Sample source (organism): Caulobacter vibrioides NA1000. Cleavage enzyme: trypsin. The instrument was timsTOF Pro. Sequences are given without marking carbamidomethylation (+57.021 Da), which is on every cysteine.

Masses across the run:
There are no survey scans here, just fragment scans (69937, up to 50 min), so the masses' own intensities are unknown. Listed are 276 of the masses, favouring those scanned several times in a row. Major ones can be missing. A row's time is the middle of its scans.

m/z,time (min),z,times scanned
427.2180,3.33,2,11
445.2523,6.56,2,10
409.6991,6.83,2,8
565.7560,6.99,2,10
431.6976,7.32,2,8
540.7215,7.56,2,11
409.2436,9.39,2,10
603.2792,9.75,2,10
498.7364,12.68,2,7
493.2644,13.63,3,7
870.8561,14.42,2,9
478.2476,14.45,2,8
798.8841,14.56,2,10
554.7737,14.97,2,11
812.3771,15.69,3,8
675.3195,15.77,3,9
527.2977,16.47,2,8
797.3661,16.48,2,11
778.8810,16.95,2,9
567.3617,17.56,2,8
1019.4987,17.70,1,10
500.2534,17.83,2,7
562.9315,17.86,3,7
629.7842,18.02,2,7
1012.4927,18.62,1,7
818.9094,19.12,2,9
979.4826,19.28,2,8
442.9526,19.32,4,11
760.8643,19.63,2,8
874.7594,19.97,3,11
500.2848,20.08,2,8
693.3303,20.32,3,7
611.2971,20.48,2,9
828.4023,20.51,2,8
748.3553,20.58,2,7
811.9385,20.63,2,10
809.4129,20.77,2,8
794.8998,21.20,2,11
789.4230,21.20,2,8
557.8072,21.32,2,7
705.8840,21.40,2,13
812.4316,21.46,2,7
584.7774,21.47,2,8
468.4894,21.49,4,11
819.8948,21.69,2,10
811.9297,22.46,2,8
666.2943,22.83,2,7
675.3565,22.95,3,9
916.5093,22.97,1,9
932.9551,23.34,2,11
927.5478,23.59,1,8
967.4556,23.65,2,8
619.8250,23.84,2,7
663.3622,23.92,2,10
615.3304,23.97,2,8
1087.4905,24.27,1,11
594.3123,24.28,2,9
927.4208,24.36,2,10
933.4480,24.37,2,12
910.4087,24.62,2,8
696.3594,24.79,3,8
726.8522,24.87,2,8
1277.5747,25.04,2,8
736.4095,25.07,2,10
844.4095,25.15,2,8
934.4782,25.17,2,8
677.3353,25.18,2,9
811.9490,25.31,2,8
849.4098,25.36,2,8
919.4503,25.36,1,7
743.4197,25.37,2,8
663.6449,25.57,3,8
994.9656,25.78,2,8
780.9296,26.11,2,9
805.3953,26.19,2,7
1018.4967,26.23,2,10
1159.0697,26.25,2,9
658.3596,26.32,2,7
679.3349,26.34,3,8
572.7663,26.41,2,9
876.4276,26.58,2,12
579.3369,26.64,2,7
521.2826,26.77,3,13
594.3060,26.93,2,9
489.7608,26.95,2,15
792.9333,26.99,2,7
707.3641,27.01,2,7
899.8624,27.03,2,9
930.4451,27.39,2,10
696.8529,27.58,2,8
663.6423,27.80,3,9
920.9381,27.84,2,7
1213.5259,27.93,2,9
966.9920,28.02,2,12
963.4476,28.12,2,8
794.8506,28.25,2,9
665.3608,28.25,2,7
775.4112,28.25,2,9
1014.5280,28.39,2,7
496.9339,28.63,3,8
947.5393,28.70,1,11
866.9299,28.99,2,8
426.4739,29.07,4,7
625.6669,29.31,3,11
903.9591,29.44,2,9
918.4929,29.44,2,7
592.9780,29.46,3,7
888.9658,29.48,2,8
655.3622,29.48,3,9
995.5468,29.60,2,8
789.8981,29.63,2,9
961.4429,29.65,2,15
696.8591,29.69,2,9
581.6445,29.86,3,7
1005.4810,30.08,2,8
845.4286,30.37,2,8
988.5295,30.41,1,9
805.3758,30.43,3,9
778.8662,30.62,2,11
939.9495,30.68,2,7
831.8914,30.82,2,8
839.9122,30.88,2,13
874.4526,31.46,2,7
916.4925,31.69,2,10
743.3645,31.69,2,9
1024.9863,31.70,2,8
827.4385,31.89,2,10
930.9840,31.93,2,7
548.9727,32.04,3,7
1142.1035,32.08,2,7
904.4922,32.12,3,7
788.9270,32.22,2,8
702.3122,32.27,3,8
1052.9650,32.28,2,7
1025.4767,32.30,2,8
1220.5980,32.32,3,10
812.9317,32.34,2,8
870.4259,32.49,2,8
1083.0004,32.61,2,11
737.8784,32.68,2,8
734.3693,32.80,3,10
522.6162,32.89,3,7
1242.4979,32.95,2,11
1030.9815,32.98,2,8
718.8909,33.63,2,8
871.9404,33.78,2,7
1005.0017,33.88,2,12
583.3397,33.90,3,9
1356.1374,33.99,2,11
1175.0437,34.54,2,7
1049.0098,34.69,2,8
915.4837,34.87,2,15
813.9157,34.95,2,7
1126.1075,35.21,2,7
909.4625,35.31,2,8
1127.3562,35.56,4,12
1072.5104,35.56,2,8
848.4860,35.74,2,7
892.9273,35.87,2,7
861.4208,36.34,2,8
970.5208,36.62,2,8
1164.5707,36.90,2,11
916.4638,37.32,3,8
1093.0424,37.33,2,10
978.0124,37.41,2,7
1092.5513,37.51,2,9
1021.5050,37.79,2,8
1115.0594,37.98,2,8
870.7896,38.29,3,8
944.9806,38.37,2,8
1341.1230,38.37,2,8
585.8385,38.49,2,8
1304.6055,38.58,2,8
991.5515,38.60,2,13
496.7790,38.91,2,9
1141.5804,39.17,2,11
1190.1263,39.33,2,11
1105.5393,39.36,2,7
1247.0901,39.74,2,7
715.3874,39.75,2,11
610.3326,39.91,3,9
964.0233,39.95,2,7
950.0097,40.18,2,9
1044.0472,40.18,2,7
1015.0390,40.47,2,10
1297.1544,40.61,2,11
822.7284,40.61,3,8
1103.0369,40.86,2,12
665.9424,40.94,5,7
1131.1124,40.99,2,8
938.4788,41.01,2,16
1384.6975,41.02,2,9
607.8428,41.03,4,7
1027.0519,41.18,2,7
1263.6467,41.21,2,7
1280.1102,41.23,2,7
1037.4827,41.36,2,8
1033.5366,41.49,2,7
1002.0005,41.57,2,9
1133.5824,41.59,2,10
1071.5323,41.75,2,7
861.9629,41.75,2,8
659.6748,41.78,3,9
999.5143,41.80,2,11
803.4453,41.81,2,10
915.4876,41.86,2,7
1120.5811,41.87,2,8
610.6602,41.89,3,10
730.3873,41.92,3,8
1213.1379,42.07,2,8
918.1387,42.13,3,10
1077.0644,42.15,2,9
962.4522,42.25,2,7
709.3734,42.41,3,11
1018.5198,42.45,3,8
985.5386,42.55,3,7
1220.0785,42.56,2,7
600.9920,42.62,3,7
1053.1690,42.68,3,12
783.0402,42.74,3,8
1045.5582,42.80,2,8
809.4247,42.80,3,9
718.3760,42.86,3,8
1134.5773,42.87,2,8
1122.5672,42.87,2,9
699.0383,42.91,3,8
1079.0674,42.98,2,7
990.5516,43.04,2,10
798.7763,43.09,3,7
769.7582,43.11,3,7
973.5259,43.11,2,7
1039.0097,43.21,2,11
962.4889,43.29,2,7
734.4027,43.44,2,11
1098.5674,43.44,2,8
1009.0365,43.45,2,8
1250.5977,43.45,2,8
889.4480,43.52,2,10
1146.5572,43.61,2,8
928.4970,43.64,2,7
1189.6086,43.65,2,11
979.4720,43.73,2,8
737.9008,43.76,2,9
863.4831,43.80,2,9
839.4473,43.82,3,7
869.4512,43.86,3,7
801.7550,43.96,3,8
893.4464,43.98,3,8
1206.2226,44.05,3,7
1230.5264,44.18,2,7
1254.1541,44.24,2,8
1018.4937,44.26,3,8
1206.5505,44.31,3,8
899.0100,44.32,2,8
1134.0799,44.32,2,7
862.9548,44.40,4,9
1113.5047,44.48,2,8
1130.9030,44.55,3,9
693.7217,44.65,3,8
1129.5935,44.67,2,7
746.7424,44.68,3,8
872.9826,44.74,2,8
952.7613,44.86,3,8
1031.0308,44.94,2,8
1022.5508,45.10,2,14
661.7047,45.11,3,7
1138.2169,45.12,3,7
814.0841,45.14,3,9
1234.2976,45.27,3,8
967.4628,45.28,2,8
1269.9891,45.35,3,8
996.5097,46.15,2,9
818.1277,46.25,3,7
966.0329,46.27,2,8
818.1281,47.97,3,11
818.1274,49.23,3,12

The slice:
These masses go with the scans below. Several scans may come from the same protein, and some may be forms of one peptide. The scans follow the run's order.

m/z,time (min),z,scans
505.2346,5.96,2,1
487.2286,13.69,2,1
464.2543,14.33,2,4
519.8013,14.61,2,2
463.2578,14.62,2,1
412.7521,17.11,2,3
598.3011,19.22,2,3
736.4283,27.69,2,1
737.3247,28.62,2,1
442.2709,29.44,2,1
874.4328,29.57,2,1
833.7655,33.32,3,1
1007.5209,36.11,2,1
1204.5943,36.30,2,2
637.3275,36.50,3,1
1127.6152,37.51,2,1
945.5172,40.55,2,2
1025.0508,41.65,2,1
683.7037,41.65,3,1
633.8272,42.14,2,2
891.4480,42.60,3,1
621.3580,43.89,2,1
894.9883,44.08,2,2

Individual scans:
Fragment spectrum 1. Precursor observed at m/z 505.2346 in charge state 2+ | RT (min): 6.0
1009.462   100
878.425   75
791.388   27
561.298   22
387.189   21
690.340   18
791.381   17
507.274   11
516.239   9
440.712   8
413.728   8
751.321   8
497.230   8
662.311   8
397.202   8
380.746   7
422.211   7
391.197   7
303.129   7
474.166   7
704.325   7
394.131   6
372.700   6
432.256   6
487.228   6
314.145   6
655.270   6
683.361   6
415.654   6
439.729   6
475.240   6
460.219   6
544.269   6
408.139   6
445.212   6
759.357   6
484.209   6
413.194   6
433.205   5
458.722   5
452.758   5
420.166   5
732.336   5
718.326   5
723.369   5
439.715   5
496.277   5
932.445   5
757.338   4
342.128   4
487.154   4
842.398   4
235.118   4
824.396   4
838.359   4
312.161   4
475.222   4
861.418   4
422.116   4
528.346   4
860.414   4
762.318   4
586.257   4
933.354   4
Matched peaks: 432.256 (y3 +REK); 561.298 (y4 +E); 690.340 (y5 +E); 791.388 (y6 +T); 878.425 (y7 +S); 439.715 (y7++); 544.269 (y4-NH3); 387.189 (y6-H2O++); 860.414 (y7-H2O); 1009.462 (p); 516.239 (internal TEER); 861.418 (y7-H2O isotope)
Shortlist:
1) MSTEEREK - very high, 99%
Protein: Stalk cross-band protein StpA (stpA, A0A0H3CCF8)

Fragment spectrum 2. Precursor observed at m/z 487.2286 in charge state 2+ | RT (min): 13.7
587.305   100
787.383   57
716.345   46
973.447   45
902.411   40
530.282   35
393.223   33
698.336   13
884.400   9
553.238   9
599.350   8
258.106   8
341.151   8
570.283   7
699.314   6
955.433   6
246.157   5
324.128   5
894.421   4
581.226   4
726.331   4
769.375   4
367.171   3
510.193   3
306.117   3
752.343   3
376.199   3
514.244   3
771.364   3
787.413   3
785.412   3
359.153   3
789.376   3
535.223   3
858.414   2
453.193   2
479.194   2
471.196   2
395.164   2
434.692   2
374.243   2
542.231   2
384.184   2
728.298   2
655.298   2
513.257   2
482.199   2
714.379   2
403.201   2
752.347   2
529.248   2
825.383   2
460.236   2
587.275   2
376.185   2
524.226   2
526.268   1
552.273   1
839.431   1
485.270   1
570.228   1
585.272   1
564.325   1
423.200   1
Matched peaks: 246.157 (y2 +AR); 393.223 (y3 +F); 530.282 (y4 +H); 587.305 (y5 +G); 716.345 (y6 +E); 787.383 (y7 +A); 902.411 (y8 +D); 258.106 (b3 +ADA); 581.226 (b6 +EGH); 728.298 (b7 +F); 376.199 (y3-NH3); 513.257 (y4-NH3); 698.336 (y6-H2O); 699.314 (y6-NH3); 769.375 (y7-H2O); 884.400 (y8-H2O); 553.238 (a6); 973.447 (p); 306.117 (internal EGH-H2O); 324.128 (internal EGH); 395.164 (internal AEGH); 471.196 (internal EGHF)
Shortlist:
1) ADAEGHFAR - very high, 99%
Protein: Probable branched-chain-amino-acid aminotransferase (CCNA_01818, A0A0H3CAD9)

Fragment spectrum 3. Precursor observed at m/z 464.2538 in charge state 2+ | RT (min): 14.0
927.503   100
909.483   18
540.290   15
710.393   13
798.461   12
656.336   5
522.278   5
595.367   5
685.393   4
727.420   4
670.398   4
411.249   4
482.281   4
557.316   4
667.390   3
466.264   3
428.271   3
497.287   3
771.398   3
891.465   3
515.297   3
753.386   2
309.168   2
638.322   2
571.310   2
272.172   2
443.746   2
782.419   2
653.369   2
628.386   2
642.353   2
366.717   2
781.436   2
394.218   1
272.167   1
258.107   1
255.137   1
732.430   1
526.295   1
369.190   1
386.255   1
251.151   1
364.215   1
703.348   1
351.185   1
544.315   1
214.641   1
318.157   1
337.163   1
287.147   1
Matched peaks: 272.172 (y2 +PR); 428.271 (y3 +R); 557.316 (y4 +E); 670.398 (y5 +I); 727.420 (y6 +G); 364.215 (y6++); 798.461 (y7 +A); 258.107 (b3 +EAG); 656.336 (b6 +IER); 753.386 (b7 +P); 411.249 (y3-NH3); 540.290 (y4-NH3); 653.369 (y5-NH3); 710.393 (y6-NH3); 781.436 (y7-NH3); 638.322 (b6-H2O); 927.503 (p)
Shortlist:
1) EAGIERPR - very high, 99%
Protein: Acetyl-CoA acetyltransferase (CCNA_01499, A0A0H3C9J3)

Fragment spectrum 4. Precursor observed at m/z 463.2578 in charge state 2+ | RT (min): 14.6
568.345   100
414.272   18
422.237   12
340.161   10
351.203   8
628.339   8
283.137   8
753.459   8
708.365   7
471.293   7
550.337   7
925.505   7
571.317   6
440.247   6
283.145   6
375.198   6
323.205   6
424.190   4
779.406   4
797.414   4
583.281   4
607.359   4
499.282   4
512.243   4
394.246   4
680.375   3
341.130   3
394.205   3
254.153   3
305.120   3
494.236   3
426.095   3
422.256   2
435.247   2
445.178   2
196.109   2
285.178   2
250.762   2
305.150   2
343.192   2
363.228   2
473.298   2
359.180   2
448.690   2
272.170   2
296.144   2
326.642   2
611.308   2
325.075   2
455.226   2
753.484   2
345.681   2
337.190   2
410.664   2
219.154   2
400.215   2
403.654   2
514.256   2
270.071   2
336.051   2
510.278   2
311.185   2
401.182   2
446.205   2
Matched peaks: 414.272 (y4); 471.293 (y5 +G); 568.345 (y6 +P); 753.459 (y8 +GK); 455.226 (b5); 512.243 (b6 +G); 305.150 (b7++ +P); 708.365 (b8 +V); 779.406 (b9 +A); 340.161 (b4-H2O); 494.236 (b6-H2O); 296.144 (b7-H2O++); 345.681 (b8-H2O++); 680.375 (a8); 925.505 (p); 351.203 (internal PGPV); 422.237 (internal PGPVA)
Shortlist:
1) GDGKPGPVAK - very high, 99%
Protein: Probable branched-chain-amino-acid aminotransferase (CCNA_01818, A0A0H3CAD9)

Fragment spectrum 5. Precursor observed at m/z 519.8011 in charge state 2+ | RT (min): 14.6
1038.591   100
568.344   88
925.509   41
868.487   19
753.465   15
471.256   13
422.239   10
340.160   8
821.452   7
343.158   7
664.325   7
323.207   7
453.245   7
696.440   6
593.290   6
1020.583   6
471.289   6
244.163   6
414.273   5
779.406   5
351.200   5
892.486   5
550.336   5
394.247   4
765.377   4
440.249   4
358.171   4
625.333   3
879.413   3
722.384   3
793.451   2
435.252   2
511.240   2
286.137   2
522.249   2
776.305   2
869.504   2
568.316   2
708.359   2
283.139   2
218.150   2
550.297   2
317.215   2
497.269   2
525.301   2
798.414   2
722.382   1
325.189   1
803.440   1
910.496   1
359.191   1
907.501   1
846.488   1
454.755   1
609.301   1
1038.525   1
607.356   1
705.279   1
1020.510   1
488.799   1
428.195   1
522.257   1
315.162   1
Against scan 4, the neutral mass is about 113.09 Da heavier. Shared peaks include that scan's y4, y5, y6 and y8. Moved by the same mass: scan 4's b5 to 568.316 (b6 here), b6 to 625.333 (b7 here), b8 to 821.452 (b9 here), b9 to 892.486 (b10 here).
Matched peaks: 218.150 (y2 +AK); 317.215 (y3 +V); 414.273 (y4 +P); 471.289 (y5 +G); 568.344 (y6 +P); 696.440 (y7 +K); 753.465 (y8 +G); 868.487 (y9 +D); 925.509 (y10 +G); 286.137 (b3 +LGD); 343.158 (b4 +G); 471.256 (b5 +K); 568.316 (b6 +P); 625.333 (b7 +G); 722.384 (b8 +P); 821.452 (b9 +V); 892.486 (b10 +A); 907.501 (y10-H2O); 453.245 (b5-H2O); 550.297 (b6-H2O); 803.440 (b9-H2O); 793.451 (a9); 1038.591 (p); 325.189 (internal GPVA); 351.200 (internal PGPV); 358.171 (internal GDGK); 422.239 (internal PGPVA)
Shortlist:
1) LGDGKPGPVAK - very high, 99%
Protein: Probable branched-chain-amino-acid aminotransferase (CCNA_01818, A0A0H3CAD9)

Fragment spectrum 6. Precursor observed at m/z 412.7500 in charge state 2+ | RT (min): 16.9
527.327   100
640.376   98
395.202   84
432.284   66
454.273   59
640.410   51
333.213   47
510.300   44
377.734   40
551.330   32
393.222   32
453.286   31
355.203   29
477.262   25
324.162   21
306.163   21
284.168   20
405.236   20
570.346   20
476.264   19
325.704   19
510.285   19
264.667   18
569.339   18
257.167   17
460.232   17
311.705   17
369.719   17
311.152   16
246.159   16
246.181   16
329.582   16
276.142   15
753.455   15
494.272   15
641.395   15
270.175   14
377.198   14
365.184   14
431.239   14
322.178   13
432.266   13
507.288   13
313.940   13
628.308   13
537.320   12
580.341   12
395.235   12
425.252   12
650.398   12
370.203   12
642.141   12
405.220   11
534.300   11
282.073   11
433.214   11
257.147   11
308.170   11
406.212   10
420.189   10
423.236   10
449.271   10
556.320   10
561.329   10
Matched peaks: 246.181 (y2 +VK); 333.213 (y3 +S); 432.284 (y4 +V); 569.339 (y5 +H); 640.376 (y6 +A); 753.455 (y7 +I); 393.222 (b4); 551.330 (y5-H2O); 308.170 (internal AHV); 395.202 (internal AHVS); 423.236 (internal HVSV)
Shortlist:
1) AIAHVSVK - high, 90%
Protein: Acetyl-CoA acetyltransferase (CCNA_01499, A0A0H3C9J3)

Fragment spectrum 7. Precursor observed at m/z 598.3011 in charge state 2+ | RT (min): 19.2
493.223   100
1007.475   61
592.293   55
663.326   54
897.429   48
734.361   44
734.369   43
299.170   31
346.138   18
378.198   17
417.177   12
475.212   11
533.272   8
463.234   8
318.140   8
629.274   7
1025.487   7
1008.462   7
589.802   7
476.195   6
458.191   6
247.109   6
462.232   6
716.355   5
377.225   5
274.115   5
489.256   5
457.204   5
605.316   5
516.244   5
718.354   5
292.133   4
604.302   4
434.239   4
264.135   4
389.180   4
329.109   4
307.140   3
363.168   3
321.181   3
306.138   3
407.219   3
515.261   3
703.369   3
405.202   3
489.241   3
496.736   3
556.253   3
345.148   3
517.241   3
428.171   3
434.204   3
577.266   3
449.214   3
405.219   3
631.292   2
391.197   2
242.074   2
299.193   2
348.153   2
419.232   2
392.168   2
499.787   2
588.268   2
Matched peaks: 321.181 (y3 +SSK); 378.198 (y4 +G); 493.223 (y5 +N[Deamidated]); 592.293 (y6 +V); 663.326 (y7 +A); 734.369 (y8 +A); 897.429 (y9 +Y); 449.214 (y9++); 1025.487 (y10 +Q); 299.170 (b3 +AVQ); 462.232 (b4 +Y); 533.272 (b5 +A); 604.302 (b6 +A); 703.369 (b7 +V); 475.212 (y5-H2O); 476.195 (y5-NH3); 716.355 (y8-H2O); 1007.475 (y10-H2O); 1008.462 (y10-NH3); 515.261 (b5-H2O); 516.244 (b5-NH3); 434.239 (a4); 391.197 (internal VQY); 434.204 (internal QYAA)
Shortlist:
1) AVQYAAVN[Deamidated]GSSK - very high, 99%
Protein: Stalk cross-band protein StpA (stpA, A0A0H3CCF8)

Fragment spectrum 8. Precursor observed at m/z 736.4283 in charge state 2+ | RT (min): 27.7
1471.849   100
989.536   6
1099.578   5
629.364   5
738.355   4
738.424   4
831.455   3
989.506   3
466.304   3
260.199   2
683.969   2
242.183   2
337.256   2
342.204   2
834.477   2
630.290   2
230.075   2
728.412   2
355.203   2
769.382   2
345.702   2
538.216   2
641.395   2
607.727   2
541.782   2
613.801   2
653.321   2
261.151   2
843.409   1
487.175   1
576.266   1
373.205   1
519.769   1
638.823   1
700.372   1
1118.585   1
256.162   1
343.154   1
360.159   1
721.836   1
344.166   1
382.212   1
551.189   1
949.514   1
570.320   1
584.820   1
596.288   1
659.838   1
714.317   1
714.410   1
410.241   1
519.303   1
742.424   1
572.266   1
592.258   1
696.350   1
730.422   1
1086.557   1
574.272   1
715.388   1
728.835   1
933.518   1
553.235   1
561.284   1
Matched peaks: 260.199 (y2 +IK); 730.422 (y6); 831.455 (y7 +T); 989.536 (y9 +GT); 242.183 (b2 +KL); 641.395 (b6); 1099.578 (b10); 337.256 (b3-H2O); 466.304 (b4-NH3); 541.782 (b10-NH3++); 1471.849 (p)
Shortlist:
1) KLLQGTTQNDLIK - high, 90%
Protein: Methylmalonyl-CoA mutase MeaA-like protein (CCNA_03177, A0A0H3CCK3)

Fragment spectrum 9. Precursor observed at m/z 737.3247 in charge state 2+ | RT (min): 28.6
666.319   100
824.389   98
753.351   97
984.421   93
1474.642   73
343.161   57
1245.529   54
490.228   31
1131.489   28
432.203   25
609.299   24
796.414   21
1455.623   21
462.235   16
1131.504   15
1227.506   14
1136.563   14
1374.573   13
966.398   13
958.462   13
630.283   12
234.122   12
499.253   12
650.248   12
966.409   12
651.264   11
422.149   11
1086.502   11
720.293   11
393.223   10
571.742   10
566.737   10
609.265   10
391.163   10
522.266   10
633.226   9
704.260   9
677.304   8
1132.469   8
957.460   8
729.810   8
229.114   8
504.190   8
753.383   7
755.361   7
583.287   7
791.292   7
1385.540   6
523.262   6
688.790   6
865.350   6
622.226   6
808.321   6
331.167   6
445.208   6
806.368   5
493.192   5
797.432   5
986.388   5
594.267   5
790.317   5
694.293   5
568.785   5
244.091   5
Matched peaks: 393.223 (y3 +AFR); 522.266 (y4 +E); 609.299 (y5 +S); 666.319 (y6 +G); 753.351 (y7 +S); 824.389 (y8 +A); 984.421 (y9 +C); 1131.489 (y10 +F); 1245.529 (y11 +N); 1374.573 (y12 +E); 343.161 (b3 +VEN); 490.228 (b4 +F); 808.321 (b7 +CAS); 865.350 (b8 +G); 966.409 (y9-H2O); 633.226 (b5-NH3); 790.317 (b7-H2O); 462.235 (a4); 244.091 (internal EN); 391.163 (internal ENF); 422.149 (internal NFC)
Shortlist:
1) VENFCASGSEAFR - very high, 99%
Protein: Acetyl-CoA acetyltransferase (CCNA_01499, A0A0H3C9J3)

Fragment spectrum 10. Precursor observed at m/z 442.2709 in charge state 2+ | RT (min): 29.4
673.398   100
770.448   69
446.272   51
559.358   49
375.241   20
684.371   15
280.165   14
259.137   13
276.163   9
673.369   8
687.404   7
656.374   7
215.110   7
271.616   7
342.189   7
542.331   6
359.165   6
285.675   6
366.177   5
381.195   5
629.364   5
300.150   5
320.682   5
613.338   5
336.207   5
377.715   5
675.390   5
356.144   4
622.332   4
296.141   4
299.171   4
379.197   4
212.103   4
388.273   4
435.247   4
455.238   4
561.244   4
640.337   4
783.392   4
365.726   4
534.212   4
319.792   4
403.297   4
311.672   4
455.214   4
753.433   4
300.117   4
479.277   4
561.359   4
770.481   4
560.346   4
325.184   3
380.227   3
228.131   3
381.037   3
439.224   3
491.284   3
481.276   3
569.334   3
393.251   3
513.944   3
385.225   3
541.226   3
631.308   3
Matched peaks: 276.163 (y2 +TR); 375.241 (y3 +V); 446.272 (y4 +A); 559.358 (y5 +I); 673.398 (y6 +N); 770.448 (y7 +P); 325.184 (b3 +LPN); 259.137 (y2-NH3); 542.331 (y5-NH3); 656.374 (y6-NH3); 753.433 (y7-NH3); 212.103 (internal PN); 299.171 (internal NIA)
Shortlist:
1) LPNIAVTR - very high, 99%
Protein: Acetyl-CoA acetyltransferase (CCNA_01499, A0A0H3C9J3)

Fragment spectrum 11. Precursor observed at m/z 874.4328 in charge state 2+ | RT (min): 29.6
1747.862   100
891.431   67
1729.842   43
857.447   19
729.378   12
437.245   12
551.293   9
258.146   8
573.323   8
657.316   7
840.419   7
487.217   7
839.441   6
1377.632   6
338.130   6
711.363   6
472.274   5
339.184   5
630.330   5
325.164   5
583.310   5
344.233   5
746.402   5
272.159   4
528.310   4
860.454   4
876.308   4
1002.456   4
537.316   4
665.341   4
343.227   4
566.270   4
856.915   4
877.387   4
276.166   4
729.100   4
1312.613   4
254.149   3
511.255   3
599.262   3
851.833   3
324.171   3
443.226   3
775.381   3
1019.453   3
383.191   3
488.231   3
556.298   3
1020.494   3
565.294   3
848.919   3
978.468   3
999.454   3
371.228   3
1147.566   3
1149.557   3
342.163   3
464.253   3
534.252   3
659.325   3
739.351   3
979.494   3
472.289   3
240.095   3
Matched peaks: 437.245 (y3 +VYR); 551.293 (y4 +N); 665.341 (y5 +N); 891.431 (y7 +PE); 1147.566 (y9 +QQ); 1377.632 (y11 +TE); 258.146 (b3 +SLG); 371.228 (b4 +L); 472.274 (b5 +T); 729.378 (b7 +EQ); 857.447 (b8 +Q); 1002.456 (y8-NH3); 583.310 (b6-H2O); 711.363 (b7-H2O); 839.441 (b8-H2O); 840.419 (b8-NH3); 1747.862 (p); 254.149 (internal GLT-H2O); 272.159 (internal GLT); 487.217 (internal TEQQ)
Shortlist:
1) SLGLTEQQPENNVYR - very high, 99%
Protein: Methylmalonyl-CoA mutase MeaA-like protein (CCNA_03177, A0A0H3CCK3)

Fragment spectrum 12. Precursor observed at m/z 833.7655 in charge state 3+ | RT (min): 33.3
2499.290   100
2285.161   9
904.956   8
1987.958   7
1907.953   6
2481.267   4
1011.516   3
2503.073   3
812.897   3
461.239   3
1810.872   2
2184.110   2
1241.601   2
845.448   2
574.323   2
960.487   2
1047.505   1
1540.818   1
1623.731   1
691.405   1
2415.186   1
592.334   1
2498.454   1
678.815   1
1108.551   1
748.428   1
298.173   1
Matched peaks: 845.448 (y8); 960.487 (y9 +N[Deamidated]); 1047.505 (y10 +S); 1241.601 (y12 +GH); 678.815 (y13++ +D); 904.956 (y18++); 1907.953 (y19 +V); 2184.110 (y21 +YL); 2285.161 (y22 +T); 592.334 (b5); 691.405 (b6 +V); 748.428 (b7 +G); 298.173 (b3-H2O); 461.239 (b4-H2O); 574.323 (b5-H2O); 1011.516 (b20-H2O++); 2499.290 (p)
Shortlist:
1) TLTYLVGKPGLDGHSN[Deamidated]GAEQIATR - high, 90%
Protein: Methylmalonyl-CoA mutase MeaA-like protein (CCNA_03177, A0A0H3CCK3)

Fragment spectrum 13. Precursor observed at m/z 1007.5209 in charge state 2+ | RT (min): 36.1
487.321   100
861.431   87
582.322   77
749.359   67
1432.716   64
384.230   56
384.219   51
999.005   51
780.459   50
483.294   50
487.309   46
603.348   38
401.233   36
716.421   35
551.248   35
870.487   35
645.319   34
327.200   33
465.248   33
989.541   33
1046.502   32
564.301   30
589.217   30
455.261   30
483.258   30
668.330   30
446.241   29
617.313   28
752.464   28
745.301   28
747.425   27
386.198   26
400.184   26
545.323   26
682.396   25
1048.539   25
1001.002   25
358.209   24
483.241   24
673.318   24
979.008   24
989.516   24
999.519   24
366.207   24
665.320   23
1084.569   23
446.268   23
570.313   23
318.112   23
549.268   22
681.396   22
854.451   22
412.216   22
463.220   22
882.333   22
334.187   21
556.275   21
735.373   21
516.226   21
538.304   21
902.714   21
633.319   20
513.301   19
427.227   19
Matched peaks: 446.268 (y4); 545.323 (y5 +V); 1046.502 (y10); 1432.716 (y14); 979.008 (y20++); 412.216 (b5); 483.258 (b6 +A); 582.322 (b7 +V); 681.396 (b8 +V); 780.459 (b9 +V); 465.248 (b6-H2O); 455.261 (a6); 752.464 (a9); 999.005 (p-NH3++); 327.200 (internal GVAV)
Shortlist:
1) GPTGVAVVVSTGEAEDVEAVK - high, 90%
Protein: Methylmalonyl-CoA mutase MeaA-like protein (CCNA_03177, A0A0H3CCK3)

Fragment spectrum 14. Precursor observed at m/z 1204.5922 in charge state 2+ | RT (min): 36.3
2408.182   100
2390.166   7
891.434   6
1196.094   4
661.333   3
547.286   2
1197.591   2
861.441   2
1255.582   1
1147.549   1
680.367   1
Matched peaks: 891.434 (y7); 1147.549 (y9 +QQ); 547.286 (b5); 661.333 (b6 +N); 861.441 (b8 +SL); 1196.094 (p-NH3++); 2408.182 (p)
Shortlist:
1) YGVQVNSLGLTEQQPENNVYR - high, 90%
Protein: Methylmalonyl-CoA mutase MeaA-like protein (CCNA_03177, A0A0H3CCK3)

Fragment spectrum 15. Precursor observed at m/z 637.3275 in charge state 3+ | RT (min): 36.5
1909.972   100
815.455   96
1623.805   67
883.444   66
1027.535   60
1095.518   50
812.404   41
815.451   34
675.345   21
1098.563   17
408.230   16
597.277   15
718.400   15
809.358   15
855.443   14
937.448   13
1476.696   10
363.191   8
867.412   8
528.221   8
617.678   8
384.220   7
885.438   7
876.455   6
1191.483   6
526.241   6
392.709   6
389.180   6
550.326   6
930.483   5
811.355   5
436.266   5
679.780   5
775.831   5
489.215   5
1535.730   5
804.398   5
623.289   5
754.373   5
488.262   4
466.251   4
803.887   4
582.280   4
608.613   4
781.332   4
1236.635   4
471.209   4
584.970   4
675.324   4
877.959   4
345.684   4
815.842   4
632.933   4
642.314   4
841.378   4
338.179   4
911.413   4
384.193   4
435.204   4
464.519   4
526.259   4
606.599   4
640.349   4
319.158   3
Matched peaks: 718.400 (y5); 815.455 (y6 +P); 408.230 (y6++); 930.483 (y7 +D); 1027.535 (y8 +P); 1098.563 (y9 +A); 1623.805 (y13); 876.455 (y14++ +K); 384.220 (b4); 675.345 (b6 +YQ); 338.179 (b6++); 812.404 (b7 +H); 883.444 (b8 +A); 1095.518 (b10 +PD); 803.887 (y13-NH3++); 855.443 (a8); 1909.972 (p); 389.180 (internal PYQ); 526.241 (internal PYQH); 597.277 (internal PYQHA)
Shortlist:
1) SAKPYQHAPDPPWIFR - very high, 99%
Protein: Methylmalonyl-CoA mutase MeaA-like protein (CCNA_03177, A0A0H3CCK3)

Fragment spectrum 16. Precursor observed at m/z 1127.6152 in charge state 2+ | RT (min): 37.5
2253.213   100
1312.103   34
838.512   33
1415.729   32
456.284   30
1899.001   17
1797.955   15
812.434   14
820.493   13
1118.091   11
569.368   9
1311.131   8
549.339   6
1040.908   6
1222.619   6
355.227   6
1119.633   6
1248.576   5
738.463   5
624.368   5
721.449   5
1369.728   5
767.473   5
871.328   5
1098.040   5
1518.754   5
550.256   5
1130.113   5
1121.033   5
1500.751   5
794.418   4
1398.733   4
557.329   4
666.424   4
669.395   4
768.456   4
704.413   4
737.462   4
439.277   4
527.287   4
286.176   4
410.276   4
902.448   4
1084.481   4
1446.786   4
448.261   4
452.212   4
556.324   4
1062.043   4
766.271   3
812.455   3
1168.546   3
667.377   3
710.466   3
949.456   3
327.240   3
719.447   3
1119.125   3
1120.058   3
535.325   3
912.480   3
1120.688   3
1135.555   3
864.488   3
Matched peaks: 1415.729 (y13); 1797.955 (y17); 1899.001 (y18 +T); 456.284 (b5); 624.368 (b7 +PA); 737.462 (b8 +I); 838.512 (b9 +T); 794.418 (y7-NH3); 535.325 (b6-H2O); 719.447 (b8-H2O); 820.493 (b9-H2O); 286.176 (internal LAT); 738.463 (b8 isotope)
Shortlist:
1) AVLATPAITPPSPPEPPQEVNK picked at isotope +1 - high, 90%
Protein: Type IV secretory pathway, VirB9 channel protein (CCNA_02503, A0A0H3CCA3)

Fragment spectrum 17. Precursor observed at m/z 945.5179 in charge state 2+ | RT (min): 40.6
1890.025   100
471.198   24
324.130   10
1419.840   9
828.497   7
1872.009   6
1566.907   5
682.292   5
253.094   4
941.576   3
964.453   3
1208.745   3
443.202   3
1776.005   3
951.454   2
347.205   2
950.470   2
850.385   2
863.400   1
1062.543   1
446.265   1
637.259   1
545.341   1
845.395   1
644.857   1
Matched peaks: 347.205 (y3 +TAR); 446.265 (y4 +V); 545.341 (y5 +V); 828.497 (y8 +PSV); 941.576 (y9 +L); 1208.745 (y12 +PAV); 1419.840 (y14 +PN); 1566.907 (y15 +F); 253.094 (b2 +DH); 324.130 (b3 +A); 471.198 (b4 +F); 682.292 (b6 +PN); 850.385 (b8 +PA); 1062.543 (b10 +VL); 443.202 (a4); 1890.025 (p)
Shortlist:
1) DHAFPNPAVLPSVVVTAR - very high, 99%
Protein: Probable branched-chain-amino-acid aminotransferase (CCNA_01818, A0A0H3CAD9)

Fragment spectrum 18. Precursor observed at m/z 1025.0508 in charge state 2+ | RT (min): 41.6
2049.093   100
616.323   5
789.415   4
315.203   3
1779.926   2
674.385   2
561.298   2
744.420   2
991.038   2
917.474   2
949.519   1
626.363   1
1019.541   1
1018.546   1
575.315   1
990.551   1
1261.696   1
Matched peaks: 616.323 (y5); 744.420 (y6 +K); 1019.541 (y9 +AGF); 1779.926 (y16); 561.298 (b5); 674.385 (b6 +I); 789.415 (b7 +D); 917.474 (b9 +GA); 2049.093 (p)
Shortlist:
1) AVVYQIDGALAGFKPSAWR - high, 90%
Protein: Stalk cross-band protein StpA (stpA, A0A0H3CCF8)

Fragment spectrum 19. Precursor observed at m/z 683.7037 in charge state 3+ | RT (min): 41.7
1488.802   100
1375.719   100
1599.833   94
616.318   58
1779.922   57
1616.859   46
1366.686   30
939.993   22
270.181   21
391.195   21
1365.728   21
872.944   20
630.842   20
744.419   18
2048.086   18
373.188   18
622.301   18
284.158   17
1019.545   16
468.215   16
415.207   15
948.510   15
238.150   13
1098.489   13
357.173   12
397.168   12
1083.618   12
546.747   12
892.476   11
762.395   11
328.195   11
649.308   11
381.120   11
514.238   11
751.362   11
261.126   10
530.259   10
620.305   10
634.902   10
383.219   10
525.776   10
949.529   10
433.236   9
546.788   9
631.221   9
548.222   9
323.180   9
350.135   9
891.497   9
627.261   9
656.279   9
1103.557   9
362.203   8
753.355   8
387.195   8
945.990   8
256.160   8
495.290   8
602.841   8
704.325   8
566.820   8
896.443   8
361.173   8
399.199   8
Same neutral mass as scan 18, at another charge and at about the same time. The peaks in common include that scan's y5, y6, y9 and y16.
Matched peaks: 616.318 (y5); 744.419 (y6 +K); 891.497 (y7 +F); 948.510 (y8 +G); 1019.545 (y9 +A); 566.820 (y10++ +L); 630.842 (y12++ +GA); 1375.719 (y13 +D); 1488.802 (y14 +I); 1616.859 (y15 +Q); 1779.922 (y16 +Y); 939.993 (y17++ +V); 270.181 (b3 +AVV); 415.207 (y3-NH3)
Shortlist:
1) AVVYQIDGALAGFKPSAWR - very high, 99%
Protein: Stalk cross-band protein StpA (stpA, A0A0H3CCF8)

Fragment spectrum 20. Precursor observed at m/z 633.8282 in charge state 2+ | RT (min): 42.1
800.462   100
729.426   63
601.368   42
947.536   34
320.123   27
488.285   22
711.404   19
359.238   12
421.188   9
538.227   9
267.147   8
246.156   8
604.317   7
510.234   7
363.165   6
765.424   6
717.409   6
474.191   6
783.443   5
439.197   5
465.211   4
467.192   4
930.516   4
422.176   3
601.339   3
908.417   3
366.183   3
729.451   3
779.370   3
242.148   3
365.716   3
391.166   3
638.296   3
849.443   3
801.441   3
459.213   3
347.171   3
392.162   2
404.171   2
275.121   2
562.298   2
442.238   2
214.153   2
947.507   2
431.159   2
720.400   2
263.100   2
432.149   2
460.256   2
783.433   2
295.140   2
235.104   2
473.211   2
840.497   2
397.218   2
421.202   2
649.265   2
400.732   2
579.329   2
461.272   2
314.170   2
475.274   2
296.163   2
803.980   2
Matched peaks: 246.156 (y2 +AR); 359.238 (y3 +L); 488.285 (y4 +E); 601.368 (y5 +L); 729.426 (y6 +Q); 800.462 (y7 +A); 400.732 (y7++); 947.536 (y8 +F); 320.123 (b3 +GDF); 467.192 (b4 +F); 538.227 (b5 +A); 779.370 (b7 +QL); 908.417 (b8 +E); 711.404 (y6-H2O); 783.433 (y7-NH3); 930.516 (y8-NH3); 649.265 (b6-NH3); 439.197 (a4); 510.234 (a5); 214.153 (internal QL-CO); 242.148 (internal QL); 263.100 (internal DF); 314.170 (internal ELA); 347.171 (internal FAQ); 366.183 (internal FFA); 460.256 (internal FAQL)
Shortlist:
1) GDFFAQLELAR - very high, 99%
Protein: Stalk cross-band protein StpA (stpA, A0A0H3CCF8)

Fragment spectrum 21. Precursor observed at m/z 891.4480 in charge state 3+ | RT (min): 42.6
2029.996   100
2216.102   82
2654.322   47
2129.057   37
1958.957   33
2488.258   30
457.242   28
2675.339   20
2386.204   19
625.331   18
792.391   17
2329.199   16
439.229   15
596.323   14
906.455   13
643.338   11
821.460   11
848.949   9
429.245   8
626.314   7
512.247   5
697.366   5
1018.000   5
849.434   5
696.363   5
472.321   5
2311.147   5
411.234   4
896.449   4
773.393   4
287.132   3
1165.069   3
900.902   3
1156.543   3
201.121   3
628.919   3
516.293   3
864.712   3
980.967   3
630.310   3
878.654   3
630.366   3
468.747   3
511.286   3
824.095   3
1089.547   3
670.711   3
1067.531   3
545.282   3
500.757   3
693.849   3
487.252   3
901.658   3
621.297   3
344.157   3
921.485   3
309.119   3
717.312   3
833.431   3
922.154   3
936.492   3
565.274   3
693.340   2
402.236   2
Matched peaks: 472.321 (y4); 821.460 (y7 +PDH); 411.234 (y7++); 936.492 (y8 +D); 468.747 (y8++); 693.340 (y12++); 792.391 (y14++ +PT); 848.949 (y15++ +L); 906.455 (y16++ +D); 1958.957 (y17 +F); 2029.996 (y18 +A); 2129.057 (y19 +V); 2216.102 (y20 +S); 2329.199 (y21 +L); 2386.204 (y22 +G); 287.132 (b3 +GQT); 344.157 (b4 +G); 457.242 (b5 +L); 643.338 (b7 +SV); 1089.547 (b11); 402.236 (y7-H2O++); 2311.147 (y21-H2O); 439.229 (b5-H2O); 625.331 (b7-H2O); 626.314 (b7-NH3); 696.363 (b8-H2O); 429.245 (a5); 201.121 (internal LS)
Shortlist:
1) GQTGLSVAFDLPTQTGYDPDHILAR - very high, 99%
Protein: Methylmalonyl-CoA mutase MeaA-like protein (CCNA_03177, A0A0H3CCK3)

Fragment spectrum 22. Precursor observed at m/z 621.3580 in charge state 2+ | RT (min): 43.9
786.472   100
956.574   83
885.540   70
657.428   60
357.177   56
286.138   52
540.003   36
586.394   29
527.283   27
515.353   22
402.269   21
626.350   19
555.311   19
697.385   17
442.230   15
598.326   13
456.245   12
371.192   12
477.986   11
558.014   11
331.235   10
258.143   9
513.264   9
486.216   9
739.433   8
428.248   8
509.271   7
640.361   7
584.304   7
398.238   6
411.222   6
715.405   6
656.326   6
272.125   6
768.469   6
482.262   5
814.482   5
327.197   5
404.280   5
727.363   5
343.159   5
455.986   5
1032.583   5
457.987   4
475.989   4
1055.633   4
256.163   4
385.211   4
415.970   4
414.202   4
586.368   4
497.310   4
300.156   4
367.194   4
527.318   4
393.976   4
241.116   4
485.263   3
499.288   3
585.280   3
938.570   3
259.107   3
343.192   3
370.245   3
Matched peaks: 331.235 (y3 +ALK); 402.269 (y4 +A); 515.353 (y5 +L); 586.394 (y6 +A); 657.428 (y7 +A); 786.472 (y8 +E); 885.540 (y9 +V); 956.574 (y10 +A); 1055.633 (y11 +V); 286.138 (b3 +DAV); 357.177 (b4 +A); 456.245 (b5 +V); 585.280 (b6 +E); 656.326 (b7 +A); 727.363 (b8 +A); 768.469 (y8-H2O); 938.570 (y10-H2O); 258.143 (a3); 428.248 (a5); 256.163 (internal AAL); 272.125 (internal EAA); 300.156 (internal AVE); 371.192 (internal AVEA)
Shortlist:
1) DAVAVEAALAALK - very high, 99%
Protein: Methylmalonyl-CoA mutase MeaA-like protein (CCNA_03177, A0A0H3CCK3)

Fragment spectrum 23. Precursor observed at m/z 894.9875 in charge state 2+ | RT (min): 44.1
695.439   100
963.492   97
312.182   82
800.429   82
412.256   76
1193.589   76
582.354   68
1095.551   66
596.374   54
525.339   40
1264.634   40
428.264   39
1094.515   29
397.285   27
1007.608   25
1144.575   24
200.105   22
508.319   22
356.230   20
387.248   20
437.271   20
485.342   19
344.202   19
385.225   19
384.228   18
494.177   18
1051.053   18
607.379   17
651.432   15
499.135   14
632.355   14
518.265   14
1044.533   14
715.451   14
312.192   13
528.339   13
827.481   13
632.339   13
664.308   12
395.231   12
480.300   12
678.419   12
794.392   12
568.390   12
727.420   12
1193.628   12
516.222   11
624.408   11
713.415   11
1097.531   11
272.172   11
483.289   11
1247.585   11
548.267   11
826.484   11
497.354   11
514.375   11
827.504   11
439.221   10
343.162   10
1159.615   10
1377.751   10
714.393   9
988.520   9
Matched peaks: 272.172 (y2 +PR); 428.264 (y4 +GV); 800.429 (y8); 963.492 (y9 +Y); 1094.515 (y10 +M); 1193.589 (y11 +V); 1264.634 (y12 +A); 200.105 (b2 +AQ); 412.256 (b4 +LV); 525.339 (b5 +L); 596.374 (b6 +A); 695.439 (b7 +V); 826.484 (b8 +M); 1247.585 (y12-NH3); 395.231 (b4-NH3); 508.319 (b5-NH3); 678.419 (b7-NH3); 343.162 (internal EGVG)
Shortlist:
1) AQLVLAVMYSEGVGVPR - very high, 99%
Protein: Stalk cross-band protein StpA (stpA, A0A0H3CCF8)

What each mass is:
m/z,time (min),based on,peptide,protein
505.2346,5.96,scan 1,MSTEEREK,stpA
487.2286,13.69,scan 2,ADAEGHFAR,Probable branched-chain-amino-acid aminotransferase (A0A0H3CAD9)
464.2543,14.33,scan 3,EAGIERPR,Acetyl-CoA acetyltransferase (A0A0H3C9J3)
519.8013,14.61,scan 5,LGDGKPGPVAK,Probable branched-chain-amino-acid aminotransferase (A0A0H3CAD9)
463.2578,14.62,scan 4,GDGKPGPVAK,Probable branched-chain-amino-acid aminotransferase (A0A0H3CAD9)
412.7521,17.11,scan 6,AIAHVSVK,Acetyl-CoA acetyltransferase (A0A0H3C9J3)
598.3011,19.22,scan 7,AVQYAAVN[Deamidated]GSSK,stpA
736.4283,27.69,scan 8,KLLQGTTQNDLIK,Methylmalonyl-CoA mutase MeaA-like protein (A0A0H3CCK3)
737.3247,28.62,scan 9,VENFCASGSEAFR,Acetyl-CoA acetyltransferase (A0A0H3C9J3)
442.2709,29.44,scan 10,LPNIAVTR,Acetyl-CoA acetyltransferase (A0A0H3C9J3)
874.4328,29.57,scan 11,SLGLTEQQPENNVYR,Methylmalonyl-CoA mutase MeaA-like protein (A0A0H3CCK3)
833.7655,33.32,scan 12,TLTYLVGKPGLDGHSN[Deamidated]GAEQIATR,Methylmalonyl-CoA mutase MeaA-like protein (A0A0H3CCK3)
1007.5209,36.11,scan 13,GPTGVAVVVSTGEAEDVEAVK,Methylmalonyl-CoA mutase MeaA-like protein (A0A0H3CCK3)
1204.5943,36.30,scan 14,YGVQVNSLGLTEQQPENNVYR,Methylmalonyl-CoA mutase MeaA-like protein (A0A0H3CCK3)
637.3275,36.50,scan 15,SAKPYQHAPDPPWIFR,Methylmalonyl-CoA mutase MeaA-like protein (A0A0H3CCK3)
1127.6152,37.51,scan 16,AVLATPAITPPSPPEPPQEVNK picked at isotope +1,"Type IV secretory pathway, VirB9 channel protein (A0A0H3CCA3)"
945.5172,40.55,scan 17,DHAFPNPAVLPSVVVTAR,Probable branched-chain-amino-acid aminotransferase (A0A0H3CAD9)
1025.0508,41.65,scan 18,AVVYQIDGALAGFKPSAWR,stpA
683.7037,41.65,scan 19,AVVYQIDGALAGFKPSAWR,stpA
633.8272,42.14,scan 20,GDFFAQLELAR,stpA
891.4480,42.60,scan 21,GQTGLSVAFDLPTQTGYDPDHILAR,Methylmalonyl-CoA mutase MeaA-like protein (A0A0H3CCK3)
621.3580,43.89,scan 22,DAVAVEAALAALK,Methylmalonyl-CoA mutase MeaA-like protein (A0A0H3CCK3)
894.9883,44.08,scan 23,AQLVLAVMYSEGVGVPR,stpA

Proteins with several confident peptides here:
- Scans 1, 7, 18, 19, 20 and 23: 5 peptides of Stalk cross-band protein StpA (stpA, A0A0H3CCF8). These scans cover residues 93-103, 176-183, 384-412 and 455-473 of its 533 residues.
- Scans 2, 4, 5 and 17: 4 peptides of Probable branched-chain-amino-acid aminotransferase (CCNA_01818, A0A0H3CAD9). These scans cover residues 44-52, 101-118 and 262-272 of its 287 residues.
- Scans 3, 6, 9 and 10: 4 peptides of Acetyl-CoA acetyltransferase (CCNA_01499, A0A0H3C9J3). These scans cover residues 76-96, 169-176 and 278-285 of its 400 residues.
- Scans 8, 11, 12, 13, 14, 15, 21 and 22: 8 peptides of Methylmalonyl-CoA mutase MeaA-like protein (CCNA_03177, A0A0H3CCK3). These scans cover residues 2-17, 39-63, 120-132, 262-282, 444-456, 495-515 and 528-551 of its 662 residues.